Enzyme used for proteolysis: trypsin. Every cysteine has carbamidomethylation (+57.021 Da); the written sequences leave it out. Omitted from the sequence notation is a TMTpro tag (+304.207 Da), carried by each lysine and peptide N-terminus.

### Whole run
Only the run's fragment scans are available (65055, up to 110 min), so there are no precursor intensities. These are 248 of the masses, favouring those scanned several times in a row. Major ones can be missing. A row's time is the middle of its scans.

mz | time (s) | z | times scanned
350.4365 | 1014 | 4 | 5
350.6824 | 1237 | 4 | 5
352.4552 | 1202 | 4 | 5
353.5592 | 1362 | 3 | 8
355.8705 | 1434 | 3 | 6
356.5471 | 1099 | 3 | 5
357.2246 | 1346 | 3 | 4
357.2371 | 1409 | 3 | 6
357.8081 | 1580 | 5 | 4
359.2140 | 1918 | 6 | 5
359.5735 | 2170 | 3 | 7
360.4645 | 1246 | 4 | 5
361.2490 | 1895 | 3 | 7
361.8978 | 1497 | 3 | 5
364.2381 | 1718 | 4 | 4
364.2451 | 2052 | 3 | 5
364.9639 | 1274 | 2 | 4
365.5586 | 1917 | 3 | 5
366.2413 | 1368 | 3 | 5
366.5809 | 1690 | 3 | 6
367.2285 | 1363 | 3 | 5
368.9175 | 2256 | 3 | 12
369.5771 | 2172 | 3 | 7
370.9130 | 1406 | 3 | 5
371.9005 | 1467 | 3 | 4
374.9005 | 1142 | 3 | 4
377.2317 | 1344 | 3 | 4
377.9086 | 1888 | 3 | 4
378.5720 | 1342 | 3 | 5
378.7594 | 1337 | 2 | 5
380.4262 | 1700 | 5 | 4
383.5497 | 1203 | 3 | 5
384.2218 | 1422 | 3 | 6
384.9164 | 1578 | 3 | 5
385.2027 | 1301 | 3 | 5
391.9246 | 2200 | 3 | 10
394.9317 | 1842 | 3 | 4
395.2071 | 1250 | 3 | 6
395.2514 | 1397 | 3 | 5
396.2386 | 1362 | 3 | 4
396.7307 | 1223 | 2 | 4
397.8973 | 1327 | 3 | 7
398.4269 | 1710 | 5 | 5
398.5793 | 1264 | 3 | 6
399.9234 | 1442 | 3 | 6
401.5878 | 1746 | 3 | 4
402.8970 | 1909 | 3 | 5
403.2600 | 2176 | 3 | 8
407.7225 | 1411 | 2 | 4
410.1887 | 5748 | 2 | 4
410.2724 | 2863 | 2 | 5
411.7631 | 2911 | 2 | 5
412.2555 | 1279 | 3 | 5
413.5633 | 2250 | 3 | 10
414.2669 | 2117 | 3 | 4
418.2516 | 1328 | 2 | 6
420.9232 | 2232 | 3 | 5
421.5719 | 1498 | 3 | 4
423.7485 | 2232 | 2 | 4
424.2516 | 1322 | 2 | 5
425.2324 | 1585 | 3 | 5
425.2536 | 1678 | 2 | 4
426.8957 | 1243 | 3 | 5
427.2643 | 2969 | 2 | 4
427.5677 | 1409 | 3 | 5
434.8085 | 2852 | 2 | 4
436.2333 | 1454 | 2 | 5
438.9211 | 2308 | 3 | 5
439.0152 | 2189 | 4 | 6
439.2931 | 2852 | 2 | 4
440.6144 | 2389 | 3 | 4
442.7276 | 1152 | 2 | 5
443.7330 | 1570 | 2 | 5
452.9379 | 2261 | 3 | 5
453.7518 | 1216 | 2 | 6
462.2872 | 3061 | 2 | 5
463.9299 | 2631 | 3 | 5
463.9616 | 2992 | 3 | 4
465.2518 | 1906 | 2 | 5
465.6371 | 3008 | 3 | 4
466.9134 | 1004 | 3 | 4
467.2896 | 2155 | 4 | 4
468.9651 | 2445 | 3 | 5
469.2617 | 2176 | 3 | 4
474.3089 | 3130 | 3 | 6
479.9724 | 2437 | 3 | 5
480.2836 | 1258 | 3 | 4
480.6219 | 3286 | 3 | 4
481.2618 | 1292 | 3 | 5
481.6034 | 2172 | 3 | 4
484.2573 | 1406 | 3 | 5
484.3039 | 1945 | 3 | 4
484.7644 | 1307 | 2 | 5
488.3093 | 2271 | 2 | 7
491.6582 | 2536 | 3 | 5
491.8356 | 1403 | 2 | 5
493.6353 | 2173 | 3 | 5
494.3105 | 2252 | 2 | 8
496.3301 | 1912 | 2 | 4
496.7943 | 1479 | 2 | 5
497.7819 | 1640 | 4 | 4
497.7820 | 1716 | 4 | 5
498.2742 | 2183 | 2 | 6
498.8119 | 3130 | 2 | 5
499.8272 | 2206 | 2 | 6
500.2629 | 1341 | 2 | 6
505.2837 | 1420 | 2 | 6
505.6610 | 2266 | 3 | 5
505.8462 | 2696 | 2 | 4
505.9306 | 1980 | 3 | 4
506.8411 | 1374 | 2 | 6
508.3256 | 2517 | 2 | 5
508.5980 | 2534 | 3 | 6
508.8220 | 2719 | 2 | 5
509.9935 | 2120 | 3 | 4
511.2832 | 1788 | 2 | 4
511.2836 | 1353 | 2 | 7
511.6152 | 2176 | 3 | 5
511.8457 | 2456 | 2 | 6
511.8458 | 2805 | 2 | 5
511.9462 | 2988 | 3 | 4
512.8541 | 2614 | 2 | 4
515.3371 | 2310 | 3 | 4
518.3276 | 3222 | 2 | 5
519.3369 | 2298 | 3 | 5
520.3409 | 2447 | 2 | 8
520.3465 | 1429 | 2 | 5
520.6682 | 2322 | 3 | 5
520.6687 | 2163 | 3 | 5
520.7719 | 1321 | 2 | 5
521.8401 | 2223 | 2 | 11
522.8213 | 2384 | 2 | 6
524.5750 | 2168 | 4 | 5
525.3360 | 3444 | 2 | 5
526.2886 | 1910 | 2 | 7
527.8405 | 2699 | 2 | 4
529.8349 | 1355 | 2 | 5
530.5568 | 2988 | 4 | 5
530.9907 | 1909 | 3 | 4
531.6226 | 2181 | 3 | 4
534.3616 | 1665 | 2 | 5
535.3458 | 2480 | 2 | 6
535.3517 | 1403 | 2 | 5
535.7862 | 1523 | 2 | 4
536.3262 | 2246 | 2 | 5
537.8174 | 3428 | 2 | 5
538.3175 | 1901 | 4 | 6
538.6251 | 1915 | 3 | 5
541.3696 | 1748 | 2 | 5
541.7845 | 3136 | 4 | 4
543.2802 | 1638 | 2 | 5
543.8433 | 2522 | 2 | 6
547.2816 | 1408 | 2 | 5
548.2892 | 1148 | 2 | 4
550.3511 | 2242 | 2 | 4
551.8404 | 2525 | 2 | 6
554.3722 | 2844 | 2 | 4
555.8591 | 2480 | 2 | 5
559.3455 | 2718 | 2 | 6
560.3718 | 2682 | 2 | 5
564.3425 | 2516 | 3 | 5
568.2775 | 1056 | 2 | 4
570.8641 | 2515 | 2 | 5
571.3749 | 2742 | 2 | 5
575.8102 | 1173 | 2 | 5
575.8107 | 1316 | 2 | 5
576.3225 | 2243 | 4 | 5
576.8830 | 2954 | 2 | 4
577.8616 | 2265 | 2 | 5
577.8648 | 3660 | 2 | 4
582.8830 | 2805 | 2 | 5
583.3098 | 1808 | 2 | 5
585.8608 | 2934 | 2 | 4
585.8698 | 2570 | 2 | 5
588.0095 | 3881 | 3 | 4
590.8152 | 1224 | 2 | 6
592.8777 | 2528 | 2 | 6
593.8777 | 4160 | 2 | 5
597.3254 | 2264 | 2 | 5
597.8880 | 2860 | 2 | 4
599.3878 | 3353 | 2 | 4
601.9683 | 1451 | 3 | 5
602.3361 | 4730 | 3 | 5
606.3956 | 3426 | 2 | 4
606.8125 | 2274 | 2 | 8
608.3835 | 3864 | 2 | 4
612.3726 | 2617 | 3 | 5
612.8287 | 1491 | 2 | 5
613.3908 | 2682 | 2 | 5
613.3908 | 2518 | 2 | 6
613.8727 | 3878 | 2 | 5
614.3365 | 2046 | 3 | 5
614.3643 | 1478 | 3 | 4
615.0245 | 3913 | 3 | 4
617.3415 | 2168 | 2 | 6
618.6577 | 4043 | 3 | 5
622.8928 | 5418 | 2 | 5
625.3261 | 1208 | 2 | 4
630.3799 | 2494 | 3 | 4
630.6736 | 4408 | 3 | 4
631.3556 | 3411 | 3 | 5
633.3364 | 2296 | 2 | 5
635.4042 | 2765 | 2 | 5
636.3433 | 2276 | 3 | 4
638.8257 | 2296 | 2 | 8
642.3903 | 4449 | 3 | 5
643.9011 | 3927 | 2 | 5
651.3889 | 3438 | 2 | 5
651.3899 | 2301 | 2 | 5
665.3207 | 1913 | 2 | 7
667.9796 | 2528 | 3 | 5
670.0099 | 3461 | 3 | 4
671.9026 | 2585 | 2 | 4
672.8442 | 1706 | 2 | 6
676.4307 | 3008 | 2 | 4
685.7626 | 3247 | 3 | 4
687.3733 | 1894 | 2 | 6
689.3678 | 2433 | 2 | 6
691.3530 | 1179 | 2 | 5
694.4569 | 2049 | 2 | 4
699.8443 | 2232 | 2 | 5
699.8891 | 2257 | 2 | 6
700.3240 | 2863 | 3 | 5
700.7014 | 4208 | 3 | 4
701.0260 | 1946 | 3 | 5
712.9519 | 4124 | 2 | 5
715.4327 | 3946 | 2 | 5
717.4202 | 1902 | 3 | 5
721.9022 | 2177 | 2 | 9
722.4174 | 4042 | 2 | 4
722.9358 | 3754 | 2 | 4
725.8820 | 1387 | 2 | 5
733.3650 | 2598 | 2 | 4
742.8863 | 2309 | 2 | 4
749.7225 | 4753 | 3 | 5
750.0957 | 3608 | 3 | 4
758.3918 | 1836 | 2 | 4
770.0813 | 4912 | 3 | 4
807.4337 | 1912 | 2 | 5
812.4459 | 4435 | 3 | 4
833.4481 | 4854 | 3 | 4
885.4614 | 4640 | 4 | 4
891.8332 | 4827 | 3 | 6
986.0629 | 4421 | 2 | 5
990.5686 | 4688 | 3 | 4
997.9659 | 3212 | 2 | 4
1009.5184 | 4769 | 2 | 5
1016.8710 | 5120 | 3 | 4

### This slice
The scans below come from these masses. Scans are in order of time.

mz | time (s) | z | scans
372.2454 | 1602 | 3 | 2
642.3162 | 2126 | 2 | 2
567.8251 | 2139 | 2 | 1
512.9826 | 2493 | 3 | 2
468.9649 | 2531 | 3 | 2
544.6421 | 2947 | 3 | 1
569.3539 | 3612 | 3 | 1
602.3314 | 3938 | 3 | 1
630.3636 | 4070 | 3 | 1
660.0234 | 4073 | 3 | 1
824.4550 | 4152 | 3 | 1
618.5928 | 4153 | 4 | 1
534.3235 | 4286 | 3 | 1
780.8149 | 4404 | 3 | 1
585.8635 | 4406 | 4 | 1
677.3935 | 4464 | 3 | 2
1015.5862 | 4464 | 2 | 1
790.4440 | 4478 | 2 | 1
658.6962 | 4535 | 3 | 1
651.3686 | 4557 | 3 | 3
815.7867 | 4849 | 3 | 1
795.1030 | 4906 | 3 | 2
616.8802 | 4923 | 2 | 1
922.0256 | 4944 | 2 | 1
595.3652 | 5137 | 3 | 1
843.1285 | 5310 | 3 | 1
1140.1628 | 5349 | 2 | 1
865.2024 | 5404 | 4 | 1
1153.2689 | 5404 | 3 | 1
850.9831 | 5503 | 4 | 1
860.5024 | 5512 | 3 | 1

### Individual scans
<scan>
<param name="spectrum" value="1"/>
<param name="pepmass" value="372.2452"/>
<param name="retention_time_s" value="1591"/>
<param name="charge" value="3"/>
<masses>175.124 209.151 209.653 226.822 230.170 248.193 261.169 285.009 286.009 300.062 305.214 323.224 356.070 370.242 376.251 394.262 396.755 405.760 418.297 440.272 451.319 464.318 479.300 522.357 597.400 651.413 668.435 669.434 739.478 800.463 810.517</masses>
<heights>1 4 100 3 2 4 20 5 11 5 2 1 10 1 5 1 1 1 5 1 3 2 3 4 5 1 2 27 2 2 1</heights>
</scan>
Rank 1: no reliable match

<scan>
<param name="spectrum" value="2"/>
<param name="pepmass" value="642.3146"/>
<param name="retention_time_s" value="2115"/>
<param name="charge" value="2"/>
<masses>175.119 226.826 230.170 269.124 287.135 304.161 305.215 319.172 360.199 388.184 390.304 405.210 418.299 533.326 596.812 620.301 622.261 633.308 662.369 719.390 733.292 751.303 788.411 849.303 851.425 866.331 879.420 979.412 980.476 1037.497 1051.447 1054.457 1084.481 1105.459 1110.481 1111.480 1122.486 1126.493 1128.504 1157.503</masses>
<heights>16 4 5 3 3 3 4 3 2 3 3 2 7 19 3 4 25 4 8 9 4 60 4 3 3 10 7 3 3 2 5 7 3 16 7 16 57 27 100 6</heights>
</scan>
Rank 1: LDEGCTER
Estimated probability: 99%
Ion assignments:
* 751.303 = y6+
* 622.261 = y5+
* 533.326 = b2+
* 175.119 = y1+
* 866.331 = y7+
* 719.390 = b4+
* 662.369 = b3+
* 418.299 = b1+
* 879.420 = b5+
* 733.292 = y6-H2O+
* 633.308 = precursor-H2O++
* 305.215 = whole tag
* 304.161 = y2+
* 390.304 = a1+
* 849.303 = y7-NH3+
* 851.425 = a5+
* 980.476 = b6+
* 287.135 = y2-NH3+
* 388.184 = y3-NH3+
* 405.210 = y3+

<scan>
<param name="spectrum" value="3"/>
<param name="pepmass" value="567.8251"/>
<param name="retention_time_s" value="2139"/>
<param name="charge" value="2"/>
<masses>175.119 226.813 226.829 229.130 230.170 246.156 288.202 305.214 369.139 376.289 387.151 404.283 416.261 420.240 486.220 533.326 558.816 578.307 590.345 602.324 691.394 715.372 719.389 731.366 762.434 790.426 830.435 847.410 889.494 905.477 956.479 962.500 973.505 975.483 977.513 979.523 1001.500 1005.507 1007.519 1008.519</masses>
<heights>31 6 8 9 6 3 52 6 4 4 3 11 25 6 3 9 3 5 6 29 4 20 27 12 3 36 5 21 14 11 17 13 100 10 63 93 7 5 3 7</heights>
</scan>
Rank 1: VEGEAVAR
Estimated probability: 99%
Ion assignments:
* 790.426 = b5+
* 175.119 = y1+
* 602.324 = y6+
* 719.389 = b4+
* 416.261 = y4+
* 889.494 = b6+
* 731.366 = y7+
* 404.283 = b1+
* 533.326 = b2+
* 229.130 = y2-NH3+
* 305.214 = whole tag
* 590.345 = b3+
* 691.394 = a4+
* 376.289 = a1+
* 558.816 = precursor-H2O++
* 387.151 = int(EGEA)
* 246.156 = y2+
* 762.434 = a5+

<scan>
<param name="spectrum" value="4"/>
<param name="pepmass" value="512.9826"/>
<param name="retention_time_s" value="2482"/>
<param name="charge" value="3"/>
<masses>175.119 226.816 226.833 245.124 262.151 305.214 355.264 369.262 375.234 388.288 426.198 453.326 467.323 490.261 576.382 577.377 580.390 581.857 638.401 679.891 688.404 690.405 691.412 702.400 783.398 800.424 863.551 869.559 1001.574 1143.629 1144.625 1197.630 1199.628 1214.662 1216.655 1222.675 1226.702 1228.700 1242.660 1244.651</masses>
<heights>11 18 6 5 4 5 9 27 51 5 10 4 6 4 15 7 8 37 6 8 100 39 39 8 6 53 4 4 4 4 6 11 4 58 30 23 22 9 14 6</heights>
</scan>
Rank 1: KPVNDLSR
Estimated probability: 99%
Ion assignments:
* 800.424 = y7+
* 375.234 = y3+
* 581.857 = b5++
* 369.262 = b1++
* 175.119 = y1+
* 426.198 = int(PVND)
* 467.323 = b3++
* 783.398 = y7-NH3+
* 638.401 = b6++
* 245.124 = y2-NH3+
* 305.214 = whole tag
* 262.151 = y2+
* 490.261 = y4+

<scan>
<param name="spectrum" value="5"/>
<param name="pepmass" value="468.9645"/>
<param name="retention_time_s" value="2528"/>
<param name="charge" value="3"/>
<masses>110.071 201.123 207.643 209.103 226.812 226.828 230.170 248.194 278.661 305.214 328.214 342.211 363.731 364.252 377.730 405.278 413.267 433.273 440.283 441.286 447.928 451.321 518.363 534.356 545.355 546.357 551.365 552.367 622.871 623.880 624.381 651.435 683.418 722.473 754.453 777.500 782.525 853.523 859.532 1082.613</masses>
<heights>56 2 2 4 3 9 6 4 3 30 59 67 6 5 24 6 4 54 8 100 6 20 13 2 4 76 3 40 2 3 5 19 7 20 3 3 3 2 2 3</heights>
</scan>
Rank 1: QLHAVTK
Estimated probability: 99%
Ion assignments:
* 546.357 = b2+
* 342.211 = b3++
* 110.071 = Imm-H
* 433.273 = b1+
* 552.367 = y2+
* 305.214 = whole tag
* 377.730 = b4++
* 451.321 = y1+
* 722.473 = y4+
* 651.435 = y3+
* 518.363 = a2+
* 683.418 = b3+
* 405.278 = a1+
* 209.103 = int(HA)
* 754.453 = b4+
* 534.356 = y2-H2O+
* 859.532 = y5+
* 853.523 = b5+
* 201.123 = int(VT)

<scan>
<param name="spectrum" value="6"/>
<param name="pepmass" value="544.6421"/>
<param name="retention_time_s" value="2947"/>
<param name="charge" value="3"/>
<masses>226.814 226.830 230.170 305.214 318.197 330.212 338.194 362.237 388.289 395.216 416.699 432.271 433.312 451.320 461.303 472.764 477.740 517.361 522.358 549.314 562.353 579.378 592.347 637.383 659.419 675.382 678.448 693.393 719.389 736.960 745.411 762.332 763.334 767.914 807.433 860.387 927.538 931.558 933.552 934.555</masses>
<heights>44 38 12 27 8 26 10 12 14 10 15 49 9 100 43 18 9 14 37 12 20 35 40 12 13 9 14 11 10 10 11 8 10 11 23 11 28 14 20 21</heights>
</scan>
Rank 1: GVMTNM[+15.9949]VQK
Estimated probability: 99%
Ion assignments:
* 451.320 = y1+
* 461.303 = b2+
* 592.347 = b3+
* 579.378 = y2+
* 305.214 = whole tag
* 807.433 = b5+
* 562.353 = y2-NH3+
* 678.448 = y3+
* 362.237 = b1+
* 693.393 = b4+
* 433.312 = a2+
* 675.382 = b4-H2O+

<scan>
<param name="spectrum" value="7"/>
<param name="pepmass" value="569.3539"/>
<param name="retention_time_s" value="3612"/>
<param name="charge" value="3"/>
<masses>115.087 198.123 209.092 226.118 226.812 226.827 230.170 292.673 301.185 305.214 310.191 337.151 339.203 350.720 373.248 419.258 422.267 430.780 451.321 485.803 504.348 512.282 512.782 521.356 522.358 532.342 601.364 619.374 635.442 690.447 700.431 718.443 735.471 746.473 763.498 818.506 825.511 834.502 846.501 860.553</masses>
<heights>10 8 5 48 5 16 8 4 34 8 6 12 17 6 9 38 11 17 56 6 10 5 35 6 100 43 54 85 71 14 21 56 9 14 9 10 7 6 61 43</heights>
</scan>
Rank 1: NISVQPQLAK
Estimated probability: 99%
Ion assignments:
* 522.358 = y2+
* 619.374 = b3+
* 635.442 = y3+
* 846.501 = b5+
* 718.443 = b4+
* 451.321 = y1+
* 601.364 = b3-H2O+
* 226.118 = int(QP)
* 532.342 = b2+
* 860.553 = y5+
* 419.258 = b1+
* 700.431 = b4-H2O+
* 339.203 = int(PQL)
* 430.780 = y5++
* 690.447 = a4+
* 746.473 = y4-NH3+
* 422.267 = y5-NH3++
* 504.348 = a2+
* 818.506 = a5+
* 763.498 = y4+
* 305.214 = whole tag
* 198.123 = int(QP-CO)

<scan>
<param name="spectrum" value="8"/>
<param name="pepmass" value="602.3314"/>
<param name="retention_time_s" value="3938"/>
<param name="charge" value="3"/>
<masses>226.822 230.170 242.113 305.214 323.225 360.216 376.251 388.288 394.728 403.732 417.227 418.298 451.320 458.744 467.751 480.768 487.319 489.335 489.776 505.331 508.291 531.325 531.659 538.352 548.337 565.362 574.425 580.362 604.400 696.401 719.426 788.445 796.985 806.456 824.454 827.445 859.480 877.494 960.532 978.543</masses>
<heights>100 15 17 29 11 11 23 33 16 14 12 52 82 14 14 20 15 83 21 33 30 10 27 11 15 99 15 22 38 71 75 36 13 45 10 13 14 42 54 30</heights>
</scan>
Rank 1: ISVDSATMMNK
Estimated probability: 99%
Ion assignments:
* 565.362 = y2+
* 451.320 = y1+
* 719.426 = b4+
* 696.401 = y3+
* 960.532 = b7-H2O+
* 418.298 = b1+
* 806.456 = b5+
* 877.494 = b6+
* 604.400 = b3+
* 788.445 = b5-H2O+
* 505.331 = b2+
* 978.543 = b7+
* 305.214 = whole tag
* 548.337 = y2-NH3+
* 487.319 = b2-H2O+
* 859.480 = b6-H2O+
* 827.445 = y4+

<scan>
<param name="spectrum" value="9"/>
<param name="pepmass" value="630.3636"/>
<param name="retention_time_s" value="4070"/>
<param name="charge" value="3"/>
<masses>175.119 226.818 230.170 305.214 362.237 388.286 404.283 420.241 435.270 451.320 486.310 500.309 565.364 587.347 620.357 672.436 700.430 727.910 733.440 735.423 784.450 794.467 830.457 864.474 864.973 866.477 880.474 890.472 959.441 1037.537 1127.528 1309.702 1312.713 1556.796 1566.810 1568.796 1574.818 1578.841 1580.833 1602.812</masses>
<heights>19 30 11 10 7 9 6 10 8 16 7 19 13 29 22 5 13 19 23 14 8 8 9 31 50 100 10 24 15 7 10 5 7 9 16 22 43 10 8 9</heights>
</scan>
Rank 1: DKFPQTELFR
Estimated probability: 99%
Ion assignments:
* 890.472 = y7+
* 727.910 = b7++
* 500.309 = b3++
* 175.119 = y1+
* 735.423 = y9++
* 420.241 = b1+
* 305.214 = whole tag
* 435.270 = y3+
* 784.450 = b8++
* 1037.537 = y8+

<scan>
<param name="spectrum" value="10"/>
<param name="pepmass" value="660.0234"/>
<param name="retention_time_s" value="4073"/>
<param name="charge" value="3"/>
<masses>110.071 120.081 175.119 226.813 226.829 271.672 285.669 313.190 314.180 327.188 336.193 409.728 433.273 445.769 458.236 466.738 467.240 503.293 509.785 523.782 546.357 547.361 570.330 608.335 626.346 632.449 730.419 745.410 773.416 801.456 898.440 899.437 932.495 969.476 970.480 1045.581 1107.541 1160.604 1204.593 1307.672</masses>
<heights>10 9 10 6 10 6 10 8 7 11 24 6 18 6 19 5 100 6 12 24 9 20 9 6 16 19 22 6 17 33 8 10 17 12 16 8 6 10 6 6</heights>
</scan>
Rank 1: QHTFDLMAAGVTQVR
Estimated probability: 99%
Ion assignments:
* 467.240 = b5++
* 801.456 = y8+
* 336.193 = b3++
* 523.782 = b6++
* 730.419 = y7+
* 458.236 = b5-H2O++
* 433.273 = b1+
* 932.495 = y9+
* 327.188 = b3-H2O++
* 285.669 = b2++
* 1160.604 = y11+
* 110.071 = Imm-H
* 175.119 = y1+
* 120.081 = Imm-F
* 570.330 = b2+
* 1045.581 = y10+
* 1307.672 = y12+
* 409.728 = b4++
* 503.293 = y4+
Apparently also in the isolation window: YGTFPHAGYGLGFER/3 at m/z 659.34, with b3+ 626.346, b4+ 773.416, y8+ 898.440, y9+ 969.476

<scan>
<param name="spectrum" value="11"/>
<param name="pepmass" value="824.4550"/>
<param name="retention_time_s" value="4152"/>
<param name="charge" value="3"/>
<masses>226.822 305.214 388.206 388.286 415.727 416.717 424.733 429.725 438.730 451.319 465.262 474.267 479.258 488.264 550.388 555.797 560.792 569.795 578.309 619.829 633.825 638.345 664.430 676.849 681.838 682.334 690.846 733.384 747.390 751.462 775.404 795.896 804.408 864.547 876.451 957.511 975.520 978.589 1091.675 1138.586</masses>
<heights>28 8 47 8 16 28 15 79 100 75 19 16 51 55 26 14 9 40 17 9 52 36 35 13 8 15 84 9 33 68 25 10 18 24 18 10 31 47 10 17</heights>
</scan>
Rank 1: FGEHTVYQNINLSNVK
Estimated probability: 99%
Ion assignments:
* 438.730 = b5++
* 690.846 = b9++
* 429.725 = b5-H2O++
* 451.319 = y1+
* 751.462 = y4+
* 488.264 = b6++
* 633.825 = b8++
* 479.258 = b6-H2O++
* 388.206 = b4++
* 978.589 = y6+
* 569.795 = b7++
* 638.345 = b3+
* 664.430 = y3+
* 747.390 = b10++
* 975.520 = b6+
* 550.388 = y2+
* 775.404 = b4+
* 864.547 = y5+
* 876.451 = b5+
* 804.408 = b11++
* 1138.586 = b7+
* 682.334 = b9-NH3++
* 1091.675 = y7+
* 957.511 = b6-H2O+
* 795.896 = b11-NH3++
* 560.792 = b7-H2O++
* 305.214 = whole tag
* 681.838 = b9-H2O++

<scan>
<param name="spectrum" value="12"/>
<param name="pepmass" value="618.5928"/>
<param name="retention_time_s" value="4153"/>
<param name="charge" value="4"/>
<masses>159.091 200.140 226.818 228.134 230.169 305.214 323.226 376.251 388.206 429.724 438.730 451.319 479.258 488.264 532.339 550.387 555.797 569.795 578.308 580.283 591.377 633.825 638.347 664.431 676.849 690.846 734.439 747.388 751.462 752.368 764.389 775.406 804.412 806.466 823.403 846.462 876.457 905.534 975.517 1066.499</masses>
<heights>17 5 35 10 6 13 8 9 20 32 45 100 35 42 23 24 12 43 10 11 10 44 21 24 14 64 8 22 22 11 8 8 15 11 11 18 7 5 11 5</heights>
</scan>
Same neutral mass as scan 11, at another charge and at about the same time. Recurring here: that scan's b8++, b9++, b10++, b11++, y1+, y2+, y3+ and y4+.
Rank 1: FGEHTVYQNINLSNVK
Estimated probability: 99%
Ion assignments:
* 451.319 = y1+
* 690.846 = b9++
* 438.730 = b5++
* 633.825 = b8++
* 569.795 = b7++
* 488.264 = b6++
* 479.258 = b6-H2O++
* 429.724 = b5-H2O++
* 550.387 = y2+
* 664.431 = y3+
* 751.462 = y4+
* 747.388 = b10++
* 638.347 = b3+
* 388.206 = b4++
* 804.412 = b11++
* 305.214 = whole tag
* 975.517 = b6+
* 228.134 = int(NI)
* 775.406 = b4+
* 734.439 = y4-NH3+
* 876.457 = b5+
* 200.140 = int(NI-CO)

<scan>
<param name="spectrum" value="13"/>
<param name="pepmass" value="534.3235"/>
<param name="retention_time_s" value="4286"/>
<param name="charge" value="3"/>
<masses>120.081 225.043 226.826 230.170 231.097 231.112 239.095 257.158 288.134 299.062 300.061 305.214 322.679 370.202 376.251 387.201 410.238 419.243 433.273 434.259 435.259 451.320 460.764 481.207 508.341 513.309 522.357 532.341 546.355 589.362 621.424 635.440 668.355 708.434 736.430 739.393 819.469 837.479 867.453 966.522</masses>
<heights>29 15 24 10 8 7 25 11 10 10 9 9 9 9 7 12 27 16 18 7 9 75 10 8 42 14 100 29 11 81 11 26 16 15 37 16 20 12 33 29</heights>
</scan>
Rank 1: GGLGFTEIAK
Estimated probability: 99%
Ion assignments:
* 522.357 = y2+
* 589.362 = b4+
* 451.320 = y1+
* 736.430 = b5+
* 966.522 = b7+
* 532.341 = b3+
* 120.081 = Imm-F
* 635.440 = y3+
* 819.469 = b6-H2O+
* 433.273 = y5++
* 708.434 = a5+
* 837.479 = b6+
* 305.214 = whole tag
* 231.097 = int(TE)

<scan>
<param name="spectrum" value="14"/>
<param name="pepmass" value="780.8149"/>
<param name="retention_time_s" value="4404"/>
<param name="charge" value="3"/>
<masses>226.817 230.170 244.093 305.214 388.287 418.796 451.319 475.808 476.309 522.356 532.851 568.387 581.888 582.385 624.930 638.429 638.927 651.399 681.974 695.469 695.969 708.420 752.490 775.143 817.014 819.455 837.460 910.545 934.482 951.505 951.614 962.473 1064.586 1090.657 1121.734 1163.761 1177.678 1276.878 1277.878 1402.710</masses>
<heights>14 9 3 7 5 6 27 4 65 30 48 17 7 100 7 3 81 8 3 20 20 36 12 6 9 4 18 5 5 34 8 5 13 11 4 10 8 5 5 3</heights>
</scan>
Rank 1: KVDLVLINEGEAK
Estimated probability: 99%
Ion assignments:
* 582.385 = b5++
* 638.927 = b6++
* 476.309 = b3++
* 532.851 = b4++
* 708.420 = y4+
* 951.505 = y6+
* 522.356 = y2+
* 451.319 = y1+
* 695.969 = b7++ 13C
* 695.469 = b7++
* 837.460 = y5+
* 1064.586 = y7+
* 752.490 = b8++
* 1163.761 = b5+
* 817.014 = b9++
* 651.399 = y3+
* 1177.678 = y8+
* 951.614 = b3+
* 305.214 = whole tag
* 775.143 = precursor-NH3+++
* 418.796 = b2++
* 934.482 = y6-NH3+
* 819.455 = y5-H2O+
* 244.093 = int(NE)

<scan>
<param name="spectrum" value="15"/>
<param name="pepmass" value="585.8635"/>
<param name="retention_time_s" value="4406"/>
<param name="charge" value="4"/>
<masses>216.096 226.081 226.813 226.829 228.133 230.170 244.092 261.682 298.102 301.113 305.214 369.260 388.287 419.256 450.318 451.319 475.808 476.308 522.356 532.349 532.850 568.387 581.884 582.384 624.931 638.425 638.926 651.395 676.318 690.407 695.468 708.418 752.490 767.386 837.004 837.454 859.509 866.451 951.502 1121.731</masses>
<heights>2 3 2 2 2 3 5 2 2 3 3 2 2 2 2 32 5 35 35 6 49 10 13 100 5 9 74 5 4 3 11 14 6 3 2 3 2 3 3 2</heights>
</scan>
The same neutral mass as scan 14, at another charge and at about the same time. The peaks in common include scan 14's b7++, b8++, y1+, y2+, y3+, y4+, y5+ and y6+.
Rank 1: KVDLVLINEGEAK
Estimated probability: 99%
Ion assignments:
* 582.384 = b5++
* 638.926 = b6++
* 532.850 = b4++
* 476.308 = b3++
* 522.356 = y2+
* 451.319 = y1+
* 708.418 = y4+
* 695.468 = b7++
* 752.490 = b8++
* 651.395 = y3+
* 244.092 = int(NE)
* 226.081 = int(NE-H2O)
* 951.502 = y6+
* 301.113 = int(NEG)
* 305.214 = whole tag
* 690.407 = y4-H2O+
* 837.454 = y5+
* 837.004 = b10-NH3++
* 261.682 = y2++
* 369.260 = b1++
* 228.133 = int(IN)
* 216.096 = int(NE-CO)

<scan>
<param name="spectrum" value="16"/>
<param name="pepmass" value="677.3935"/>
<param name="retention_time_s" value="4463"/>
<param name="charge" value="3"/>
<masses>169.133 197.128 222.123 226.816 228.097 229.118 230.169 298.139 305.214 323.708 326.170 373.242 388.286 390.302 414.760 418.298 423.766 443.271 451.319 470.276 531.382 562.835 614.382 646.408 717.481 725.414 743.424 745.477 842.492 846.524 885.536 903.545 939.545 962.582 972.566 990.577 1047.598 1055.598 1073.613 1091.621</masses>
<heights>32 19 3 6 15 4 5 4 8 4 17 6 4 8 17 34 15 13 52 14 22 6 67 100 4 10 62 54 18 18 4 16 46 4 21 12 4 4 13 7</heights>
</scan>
Rank 1: IIDVTGSTPVEYK
Estimated probability: 99%
Ion assignments:
* 646.408 = b3+
* 614.382 = y2+
* 743.424 = y3+
* 745.477 = b4+
* 451.319 = y1+
* 939.545 = y5+
* 418.298 = b1+
* 169.133 = int(PV-CO)
* 531.382 = b2+
* 972.566 = b7-H2O+
* 197.128 = int(PV)
* 846.524 = b5+
* 842.492 = y4+
* 326.170 = int(PVE)
* 903.545 = b6+
* 470.276 = y5++
* 1073.613 = b8-H2O+
* 990.577 = b7+
* 725.414 = y3-H2O+
* 305.214 = whole tag
* 390.302 = a1+
* 1091.621 = b8+
* 717.481 = a4+
* 229.118 = int(ID)
* 885.536 = b6-H2O+
* 962.582 = a7+

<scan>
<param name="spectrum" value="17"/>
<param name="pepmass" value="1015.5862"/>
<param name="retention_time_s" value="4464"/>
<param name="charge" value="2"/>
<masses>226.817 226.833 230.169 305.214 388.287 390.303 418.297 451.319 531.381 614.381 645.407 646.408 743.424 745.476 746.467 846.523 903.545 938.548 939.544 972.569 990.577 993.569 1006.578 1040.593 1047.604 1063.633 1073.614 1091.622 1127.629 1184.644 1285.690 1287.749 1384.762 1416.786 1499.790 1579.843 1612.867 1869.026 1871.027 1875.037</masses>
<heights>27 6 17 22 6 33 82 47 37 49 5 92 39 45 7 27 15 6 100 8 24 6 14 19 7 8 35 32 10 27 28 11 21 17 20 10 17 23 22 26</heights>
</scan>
The same neutral mass as scan 16, at another charge and at about the same time. Recurring here: that scan's b5+, b6+, b7+, b8+, y1+, y2+, y3+ and y5+.
Rank 1: IIDVTGSTPVEYK
Estimated probability: 99%
Ion assignments:
* 939.544 = y5+
* 646.408 = b3+
* 418.297 = b1+
* 614.381 = y2+
* 451.319 = y1+
* 745.476 = b4+
* 743.424 = y3+
* 531.381 = b2+
* 1073.614 = b8-H2O+
* 390.303 = a1+
* 1091.622 = b8+
* 1285.690 = y9+
* 846.523 = b5+
* 1184.644 = y8+
* 990.577 = b7+
* 305.214 = whole tag
* 1384.762 = y10+
* 1499.790 = y11+
* 1040.593 = y6+
* 1416.786 = b11+
* 1612.867 = y12+
* 903.545 = b6+
* 1006.578 = precursor-H2O++
* 1287.749 = b10+
* 1127.629 = y7+
* 1579.843 = b12+
* 972.569 = b7-H2O+
* 1063.633 = a8+

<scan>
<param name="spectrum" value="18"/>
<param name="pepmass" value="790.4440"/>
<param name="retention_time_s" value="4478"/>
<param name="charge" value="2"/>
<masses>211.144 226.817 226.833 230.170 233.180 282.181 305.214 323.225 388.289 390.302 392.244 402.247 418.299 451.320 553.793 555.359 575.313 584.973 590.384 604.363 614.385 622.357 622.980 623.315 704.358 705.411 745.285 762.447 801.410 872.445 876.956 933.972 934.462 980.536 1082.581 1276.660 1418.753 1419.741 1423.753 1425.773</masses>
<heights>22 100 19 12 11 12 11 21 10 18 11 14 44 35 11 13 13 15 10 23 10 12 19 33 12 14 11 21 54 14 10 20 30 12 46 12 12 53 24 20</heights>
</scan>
Rank 1: no confident match

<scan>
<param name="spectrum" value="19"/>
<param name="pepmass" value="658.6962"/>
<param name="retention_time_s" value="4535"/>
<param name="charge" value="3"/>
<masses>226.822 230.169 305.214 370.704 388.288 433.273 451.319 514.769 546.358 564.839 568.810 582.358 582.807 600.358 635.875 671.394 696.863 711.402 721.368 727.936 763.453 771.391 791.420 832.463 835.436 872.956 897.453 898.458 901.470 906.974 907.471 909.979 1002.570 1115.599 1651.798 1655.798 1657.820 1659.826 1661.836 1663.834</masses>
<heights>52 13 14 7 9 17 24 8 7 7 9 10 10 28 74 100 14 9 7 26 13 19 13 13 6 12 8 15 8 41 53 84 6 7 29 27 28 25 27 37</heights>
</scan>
Rank 1: QLQANPWVEMK with a sodium ion in place of a proton (+21.982 Da); the site is not settled
Estimated probability: 40%
Ion assignments:
* 451.319 = y1+
* 433.273 = b1+
* 305.214 = whole tag
* 832.463 = y4+
* 582.358 = y2+
* 1115.599 = y6+
* 546.358 = b2+

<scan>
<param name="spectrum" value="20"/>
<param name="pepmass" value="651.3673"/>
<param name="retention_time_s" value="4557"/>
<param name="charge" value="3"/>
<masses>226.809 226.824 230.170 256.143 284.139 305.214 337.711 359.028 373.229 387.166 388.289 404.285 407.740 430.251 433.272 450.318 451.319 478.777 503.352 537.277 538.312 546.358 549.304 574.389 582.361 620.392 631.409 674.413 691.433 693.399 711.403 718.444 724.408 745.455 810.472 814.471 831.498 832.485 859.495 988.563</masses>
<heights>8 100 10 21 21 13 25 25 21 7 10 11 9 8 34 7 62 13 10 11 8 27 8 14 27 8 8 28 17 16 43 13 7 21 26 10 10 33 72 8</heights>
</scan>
Rank 1: QLQANPWVEMK
Estimated probability: 99%
Ion assignments:
* 859.495 = b5+
* 451.319 = y1+
* 711.403 = y3+
* 433.272 = b1+
* 674.413 = b3+
* 546.358 = b2+
* 582.361 = y2+
* 810.472 = y4+
* 256.143 = int(PW-CO)
* 284.139 = int(PW)
* 745.455 = b4+
* 305.214 = whole tag
* 831.498 = a5+

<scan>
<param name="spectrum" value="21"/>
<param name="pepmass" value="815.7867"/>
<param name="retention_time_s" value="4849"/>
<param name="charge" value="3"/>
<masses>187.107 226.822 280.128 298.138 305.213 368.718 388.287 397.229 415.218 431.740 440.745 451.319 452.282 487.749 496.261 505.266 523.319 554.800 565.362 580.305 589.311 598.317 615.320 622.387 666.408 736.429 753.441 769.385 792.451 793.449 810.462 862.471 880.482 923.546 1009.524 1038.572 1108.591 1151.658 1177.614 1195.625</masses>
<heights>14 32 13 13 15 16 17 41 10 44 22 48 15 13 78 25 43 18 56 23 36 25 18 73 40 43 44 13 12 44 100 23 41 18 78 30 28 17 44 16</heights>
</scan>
Rank 1: FAVNGSEVSVIDLGSTNK
Estimated probability: 99%
Ion assignments:
* 810.462 = y5+
* 1009.524 = b7+
* 622.387 = b3+
* 565.362 = y2+
* 451.319 = y1+
* 753.441 = y4+
* 1177.614 = b9-H2O+
* 793.449 = b5+
* 523.319 = b2+
* 736.429 = b4+
* 880.482 = b6+
* 666.408 = y3+
* 1038.572 = y7+
* 1108.591 = b8+
* 862.471 = b6-H2O+
* 923.546 = y6+
* 1151.658 = y8+
* 1195.625 = b9+
* 452.282 = b1+
* 305.213 = whole tag
* 187.107 = int(VS)
* 792.451 = y5-H2O+
* 415.218 = int(EVSV)

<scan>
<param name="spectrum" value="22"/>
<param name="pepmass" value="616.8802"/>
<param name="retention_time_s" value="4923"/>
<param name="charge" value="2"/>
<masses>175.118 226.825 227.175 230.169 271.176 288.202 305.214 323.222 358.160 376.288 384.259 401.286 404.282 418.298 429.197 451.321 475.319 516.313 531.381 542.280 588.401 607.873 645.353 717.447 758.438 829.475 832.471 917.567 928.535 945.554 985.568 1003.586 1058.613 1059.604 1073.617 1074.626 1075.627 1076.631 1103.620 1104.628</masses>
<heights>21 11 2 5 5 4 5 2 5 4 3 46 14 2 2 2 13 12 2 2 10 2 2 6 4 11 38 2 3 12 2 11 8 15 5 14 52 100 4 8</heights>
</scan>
Rank 1: VAIEDLLR
Estimated probability: 99%
Ion assignments:
* 401.286 = y3+
* 832.471 = b5+
* 175.118 = y1+
* 404.282 = b1+
* 475.319 = b2+
* 516.313 = y4+
* 945.554 = b6+
* 829.475 = y7+
* 588.401 = b3+
* 717.447 = b4+
* 305.214 = whole tag
* 271.176 = y2-NH3+
* 358.160 = int(IED)
* 376.288 = a1+
* 758.438 = y6+
* 288.202 = y2+
* 384.259 = y3-NH3+
* 645.353 = y5+
* 429.197 = int(AIED)
* 607.873 = precursor-H2O++
* 227.175 = int(LL)

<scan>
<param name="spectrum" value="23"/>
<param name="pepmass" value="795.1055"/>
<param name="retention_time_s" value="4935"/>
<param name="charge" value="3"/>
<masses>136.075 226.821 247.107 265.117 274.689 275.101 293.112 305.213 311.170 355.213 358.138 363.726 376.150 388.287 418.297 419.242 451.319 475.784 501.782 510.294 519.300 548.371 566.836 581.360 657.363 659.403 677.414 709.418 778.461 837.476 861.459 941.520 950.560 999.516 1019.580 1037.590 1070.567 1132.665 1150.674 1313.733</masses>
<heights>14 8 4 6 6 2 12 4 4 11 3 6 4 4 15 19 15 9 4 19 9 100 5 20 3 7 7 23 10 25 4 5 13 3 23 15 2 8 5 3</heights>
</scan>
Rank 1: LYQQLSIYEYTEPK
Estimated probability: 99%
Ion assignments:
* 548.371 = y2+
* 837.476 = b4+
* 1019.580 = b6-H2O+
* 709.418 = b3+
* 581.360 = b2+
* 451.319 = y1+
* 1037.590 = b6+
* 418.297 = b1+
* 136.075 = Imm-Y
* 950.560 = b5+
* 293.112 = int(YE)
* 778.461 = y4+
* 1132.665 = b7-H2O+
* 677.414 = y3+
* 659.403 = y3-H2O+
* 265.117 = int(YT)
* 274.689 = y2++
* 1150.674 = b7+
* 941.520 = y5+
* 247.107 = int(YT-H2O)
* 305.213 = whole tag
* 1313.733 = b8+
* 1070.567 = y6+
* 275.101 = int(YE-H2O)

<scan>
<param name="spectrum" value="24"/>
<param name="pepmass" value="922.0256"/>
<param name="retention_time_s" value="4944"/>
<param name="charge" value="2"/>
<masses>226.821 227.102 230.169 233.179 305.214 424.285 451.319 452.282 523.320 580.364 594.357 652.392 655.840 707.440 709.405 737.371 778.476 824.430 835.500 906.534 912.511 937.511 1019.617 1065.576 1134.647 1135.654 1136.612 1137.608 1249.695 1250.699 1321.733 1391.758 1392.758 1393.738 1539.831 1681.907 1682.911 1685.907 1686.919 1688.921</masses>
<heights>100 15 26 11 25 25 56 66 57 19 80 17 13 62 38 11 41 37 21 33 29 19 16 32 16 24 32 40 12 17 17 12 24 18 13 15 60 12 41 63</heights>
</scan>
Rank 1: FAALAGAIDEEK
Estimated probability: 99%
Ion assignments:
* 594.357 = b3+
* 452.282 = b1+
* 707.440 = b4+
* 523.320 = b2+
* 451.319 = y1+
* 778.476 = b5+
* 1137.608 = y8+ 13C
* 709.405 = y3+
* 824.430 = y4+
* 906.534 = b7+
* 1136.612 = y8+
* 1065.576 = y7+
* 305.214 = whole tag
* 424.285 = a1+
* 835.500 = b6+
* 580.364 = y2+
* 937.511 = y5+
* 1250.699 = y9+ 13C
* 1019.617 = b8+
* 1134.647 = b9+
* 1249.695 = y9+
* 1391.758 = y11+

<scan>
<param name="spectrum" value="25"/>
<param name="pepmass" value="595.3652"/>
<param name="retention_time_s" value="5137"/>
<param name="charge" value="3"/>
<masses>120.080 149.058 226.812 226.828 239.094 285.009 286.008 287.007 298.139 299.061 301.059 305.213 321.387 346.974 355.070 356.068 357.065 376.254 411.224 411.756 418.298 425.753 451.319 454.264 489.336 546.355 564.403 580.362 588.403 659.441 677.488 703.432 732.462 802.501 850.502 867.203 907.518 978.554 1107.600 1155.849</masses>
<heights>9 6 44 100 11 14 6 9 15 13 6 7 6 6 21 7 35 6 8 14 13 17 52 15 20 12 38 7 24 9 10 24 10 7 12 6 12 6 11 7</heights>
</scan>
Rank 1: LAVN[+0.9840]FGAEILK
Estimated probability: 99%
Ion assignments:
* 451.319 = y1+
* 564.403 = y2+
* 703.432 = b4+
* 588.403 = b3+
* 489.336 = b2+
* 418.298 = b1+
* 850.502 = b5+
* 907.518 = b6+
* 1107.600 = b8+
* 677.488 = y3+
* 120.080 = Imm-F
* 305.213 = whole tag
* 978.554 = b7+

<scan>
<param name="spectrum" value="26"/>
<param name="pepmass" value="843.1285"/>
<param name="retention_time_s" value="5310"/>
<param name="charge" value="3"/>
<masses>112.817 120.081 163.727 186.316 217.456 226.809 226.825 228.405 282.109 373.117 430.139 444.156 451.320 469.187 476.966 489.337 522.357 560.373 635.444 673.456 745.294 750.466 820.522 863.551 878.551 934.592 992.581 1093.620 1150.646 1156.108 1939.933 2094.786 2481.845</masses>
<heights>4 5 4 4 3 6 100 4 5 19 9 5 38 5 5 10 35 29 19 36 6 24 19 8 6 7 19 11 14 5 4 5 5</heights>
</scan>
Rank 1: ALAIFGDTGPCDAALDLAK
Estimated probability: 99%
Ion assignments:
* 451.320 = y1+
* 673.456 = b4+
* 522.357 = y2+
* 560.373 = b3+
* 750.466 = y4+
* 635.444 = y3+
* 373.117 = int(PCD)
* 820.522 = b5+
* 992.581 = b7+
* 1150.646 = b9+
* 1093.620 = b8+
* 489.337 = b2+
* 430.139 = int(GPCD)
* 863.551 = y5+
* 934.592 = y6+
* 120.081 = Imm-F
* 444.156 = int(PCDA)

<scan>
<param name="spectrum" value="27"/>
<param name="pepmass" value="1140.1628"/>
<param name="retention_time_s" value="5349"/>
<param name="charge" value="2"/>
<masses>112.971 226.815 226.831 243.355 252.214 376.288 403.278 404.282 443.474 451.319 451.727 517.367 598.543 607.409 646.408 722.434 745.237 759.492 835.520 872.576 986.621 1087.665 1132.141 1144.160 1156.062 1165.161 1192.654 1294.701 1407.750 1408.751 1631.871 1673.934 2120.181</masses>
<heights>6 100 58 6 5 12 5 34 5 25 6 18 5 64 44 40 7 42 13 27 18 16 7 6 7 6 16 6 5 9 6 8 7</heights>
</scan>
Rank 1: VLELINTPEMLN[+0.9840]GVK
Estimated probability: 99%
Ion assignments:
* 607.409 = y3+
* 646.408 = b3+
* 759.492 = b4+
* 722.434 = y4+
* 404.282 = b1+
* 872.576 = b5+
* 451.319 = y1+
* 517.367 = b2+
* 986.621 = b6+
* 1192.654 = y8+
* 1087.665 = b7+
* 835.520 = y5+
* 376.288 = a1+
* 1408.751 = y10+ 13C
* 1407.750 = y10+

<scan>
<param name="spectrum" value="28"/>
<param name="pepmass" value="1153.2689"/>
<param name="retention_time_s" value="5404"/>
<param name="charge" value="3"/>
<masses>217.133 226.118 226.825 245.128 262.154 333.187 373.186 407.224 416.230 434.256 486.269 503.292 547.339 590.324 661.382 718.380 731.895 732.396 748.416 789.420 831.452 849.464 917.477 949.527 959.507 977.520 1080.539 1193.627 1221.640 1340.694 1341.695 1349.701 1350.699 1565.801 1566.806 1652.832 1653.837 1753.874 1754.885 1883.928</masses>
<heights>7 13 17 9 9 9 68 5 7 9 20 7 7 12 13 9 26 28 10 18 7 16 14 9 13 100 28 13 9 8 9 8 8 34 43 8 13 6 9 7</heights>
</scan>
Rank 1: ELNSTQPFQLLETSPQFIYQAQSGLTGR
Estimated probability: 99%
Ion assignments:
* 977.520 = b6+
* 373.186 = int(QPF)
* 1566.806 = y14+ 13C
* 1565.801 = y14+
* 1080.539 = y10+
* 486.269 = y5-NH3+
* 789.420 = y8+
* 849.464 = b5+
* 917.477 = y9+
* 1653.837 = y15+ 13C
* 959.507 = b6-H2O+
* 226.118 = int(QP)
* 661.382 = b3+
* 1193.627 = y11+
* 590.324 = y6+
* 748.416 = b4+
* 245.128 = int(PF)
* 1341.695 = y12+ 13C
* 1221.640 = b8+
* 718.380 = y7+
* 949.527 = a6+
* 434.256 = b1+
* 333.187 = y3+
* 1754.885 = y16+ 13C
* 1350.699 = b9+ 13C
* 1652.832 = y15+
* 1340.694 = y12+
* 1349.701 = b9+
* 217.133 = int(PF-CO)
* 547.339 = b2+
* 831.452 = b5-H2O+
* 503.292 = y5+
* 1753.874 = y16+

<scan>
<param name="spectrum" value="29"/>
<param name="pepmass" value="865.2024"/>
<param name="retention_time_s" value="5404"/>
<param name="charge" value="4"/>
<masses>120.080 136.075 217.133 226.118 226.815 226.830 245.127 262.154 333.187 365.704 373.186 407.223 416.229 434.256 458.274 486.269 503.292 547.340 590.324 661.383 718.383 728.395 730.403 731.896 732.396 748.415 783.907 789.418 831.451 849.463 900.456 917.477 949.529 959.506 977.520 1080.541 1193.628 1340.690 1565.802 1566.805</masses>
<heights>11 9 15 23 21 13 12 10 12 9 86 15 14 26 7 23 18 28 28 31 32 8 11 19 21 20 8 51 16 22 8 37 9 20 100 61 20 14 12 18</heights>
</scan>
Same neutral mass as scan 28, at another charge and at about the same time. Recurring here: scan 28's y6+, y7+, y8+, y9+, y10+, y11+, y12+ and y14+.
Rank 1: ELNSTQPFQLLETSPQFIYQAQSGLTGR
Estimated probability: 99%
Ion assignments:
* 977.520 = b6+
* 373.186 = int(QPF)
* 1080.541 = y10+
* 789.418 = y8+
* 917.477 = y9+
* 718.383 = y7+
* 661.383 = b3+
* 590.324 = y6+
* 547.340 = b2+
* 434.256 = b1+
* 486.269 = y5-NH3+
* 226.118 = int(QP)
* 849.463 = b5+
* 1193.628 = y11+
* 748.415 = b4+
* 959.506 = b6-H2O+
* 1566.805 = y14+ 13C
* 503.292 = y5+
* 831.451 = b5-H2O+
* 217.133 = int(PF-CO)
* 1340.690 = y12+
* 245.127 = int(PF)
* 333.187 = y3+
* 1565.802 = y14+
* 120.080 = Imm-F
* 730.403 = b4-H2O+
* 136.075 = Imm-Y
* 949.529 = a6+
* 900.456 = y9-NH3+
* 728.395 = int(PFQLLE)

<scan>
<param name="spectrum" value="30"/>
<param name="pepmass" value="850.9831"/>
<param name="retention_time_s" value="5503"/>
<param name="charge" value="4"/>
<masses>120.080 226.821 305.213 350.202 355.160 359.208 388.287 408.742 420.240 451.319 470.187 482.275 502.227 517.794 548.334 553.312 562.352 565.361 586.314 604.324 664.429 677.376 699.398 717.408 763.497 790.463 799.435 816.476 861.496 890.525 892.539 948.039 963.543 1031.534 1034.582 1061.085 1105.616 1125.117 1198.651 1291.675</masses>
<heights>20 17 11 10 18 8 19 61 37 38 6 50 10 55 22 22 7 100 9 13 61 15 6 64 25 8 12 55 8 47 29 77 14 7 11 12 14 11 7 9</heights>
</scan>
Rank 1: DPSIVFAAIEKDPEQFIEVVNK
Estimated probability: 99%
Ion assignments:
* 565.361 = y2+
* 948.039 = b12++
* 717.408 = b4+
* 664.429 = y3+
* 816.476 = b5+
* 890.525 = b11++
* 451.319 = y1+
* 420.240 = b1+
* 892.539 = y5+
* 763.497 = y4+
* 548.334 = y2-NH3+
* 120.080 = Imm-F
* 355.160 = int(PEQ)
* 677.376 = int(EKD)
* 963.543 = b6+
* 1105.616 = b8+
* 604.324 = b3+
* 1061.085 = b14++
* 305.213 = whole tag
* 1125.117 = b15++
* 1034.582 = b7+
* 502.227 = int(PEQF)
* 586.314 = b3-H2O+
* 790.463 = int(IEKD)
* 1198.651 = b16++
* 562.352 = int(EK)
* 470.187 = int(DPEQ)
* 699.398 = b4-H2O+

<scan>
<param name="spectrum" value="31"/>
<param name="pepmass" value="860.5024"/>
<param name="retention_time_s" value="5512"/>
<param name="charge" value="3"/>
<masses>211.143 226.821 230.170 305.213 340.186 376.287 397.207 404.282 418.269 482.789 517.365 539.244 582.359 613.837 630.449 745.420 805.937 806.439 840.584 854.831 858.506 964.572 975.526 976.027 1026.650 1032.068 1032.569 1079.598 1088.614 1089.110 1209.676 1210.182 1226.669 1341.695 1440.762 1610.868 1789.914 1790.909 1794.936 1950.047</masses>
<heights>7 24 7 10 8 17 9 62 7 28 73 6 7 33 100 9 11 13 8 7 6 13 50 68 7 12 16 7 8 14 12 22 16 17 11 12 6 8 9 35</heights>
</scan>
Rank 1: VIIPLEGLVDFDEEVKR
Estimated probability: 99%
Ion assignments:
* 630.449 = b3+
* 517.365 = b2+
* 976.027 = y14++ 13C
* 404.282 = b1+
* 975.526 = y14++
* 1950.047 = y14+
* 613.837 = y7++
* 482.789 = y5++
* 1341.695 = y8+
* 376.287 = a1+
* 1032.569 = y15++ 13C
* 1226.669 = y7+
* 1089.110 = y16++ 13C
* 964.572 = y5+
* 806.439 = y11++ 13C
* 1610.868 = y11+
* 1032.068 = y15++
* 805.937 = y11++
* 1440.762 = y9+
* 305.213 = whole tag
* 397.207 = int(PLEG)
* 340.186 = int(PLE)
* 1088.614 = y16++
* 840.584 = b5+
* 211.143 = int(IP)
* 1026.650 = b7+
* 854.831 = precursor-NH3+++
* 1079.598 = y6+
* 418.269 = y4++

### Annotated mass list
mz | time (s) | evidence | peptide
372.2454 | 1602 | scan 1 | no label
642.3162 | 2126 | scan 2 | LDEGCTER
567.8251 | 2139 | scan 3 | VEGEAVAR
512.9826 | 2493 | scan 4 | KPVNDLSR
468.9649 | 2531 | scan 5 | QLHAVTK
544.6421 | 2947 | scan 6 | GVMTNM[+15.9949]VQK
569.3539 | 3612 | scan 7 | NISVQPQLAK
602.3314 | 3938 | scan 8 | ISVDSATMMNK
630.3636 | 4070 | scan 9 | DKFPQTELFR
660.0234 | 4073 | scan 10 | QHTFDLMAAGVTQVR
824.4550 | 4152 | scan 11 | FGEHTVYQNINLSNVK
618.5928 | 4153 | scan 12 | FGEHTVYQNINLSNVK
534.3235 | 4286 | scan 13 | GGLGFTEIAK
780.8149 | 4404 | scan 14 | KVDLVLINEGEAK
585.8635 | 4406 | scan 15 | KVDLVLINEGEAK
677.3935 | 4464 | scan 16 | IIDVTGSTPVEYK
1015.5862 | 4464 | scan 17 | IIDVTGSTPVEYK
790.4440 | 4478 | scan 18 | no label
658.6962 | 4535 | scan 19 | QLQANPWVEMK and a sodium ion in place of a proton (+21.982 Da), position not fixed by the fragments (only a guess)
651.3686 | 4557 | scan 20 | QLQANPWVEMK
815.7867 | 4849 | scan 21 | FAVNGSEVSVIDLGSTNK
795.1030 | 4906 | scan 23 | LYQQLSIYEYTEPK
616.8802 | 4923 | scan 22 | VAIEDLLR
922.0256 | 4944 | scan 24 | FAALAGAIDEEK
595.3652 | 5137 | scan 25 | LAVN[+0.9840]FGAEILK
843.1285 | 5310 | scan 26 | ALAIFGDTGPCDAALDLAK
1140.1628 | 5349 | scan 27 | VLELINTPEMLN[+0.9840]GVK
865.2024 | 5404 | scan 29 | ELNSTQPFQLLETSPQFIYQAQSGLTGR
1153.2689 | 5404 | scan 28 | ELNSTQPFQLLETSPQFIYQAQSGLTGR
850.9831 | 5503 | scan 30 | DPSIVFAAIEKDPEQFIEVVNK
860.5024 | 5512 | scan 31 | VIIPLEGLVDFDEEVKR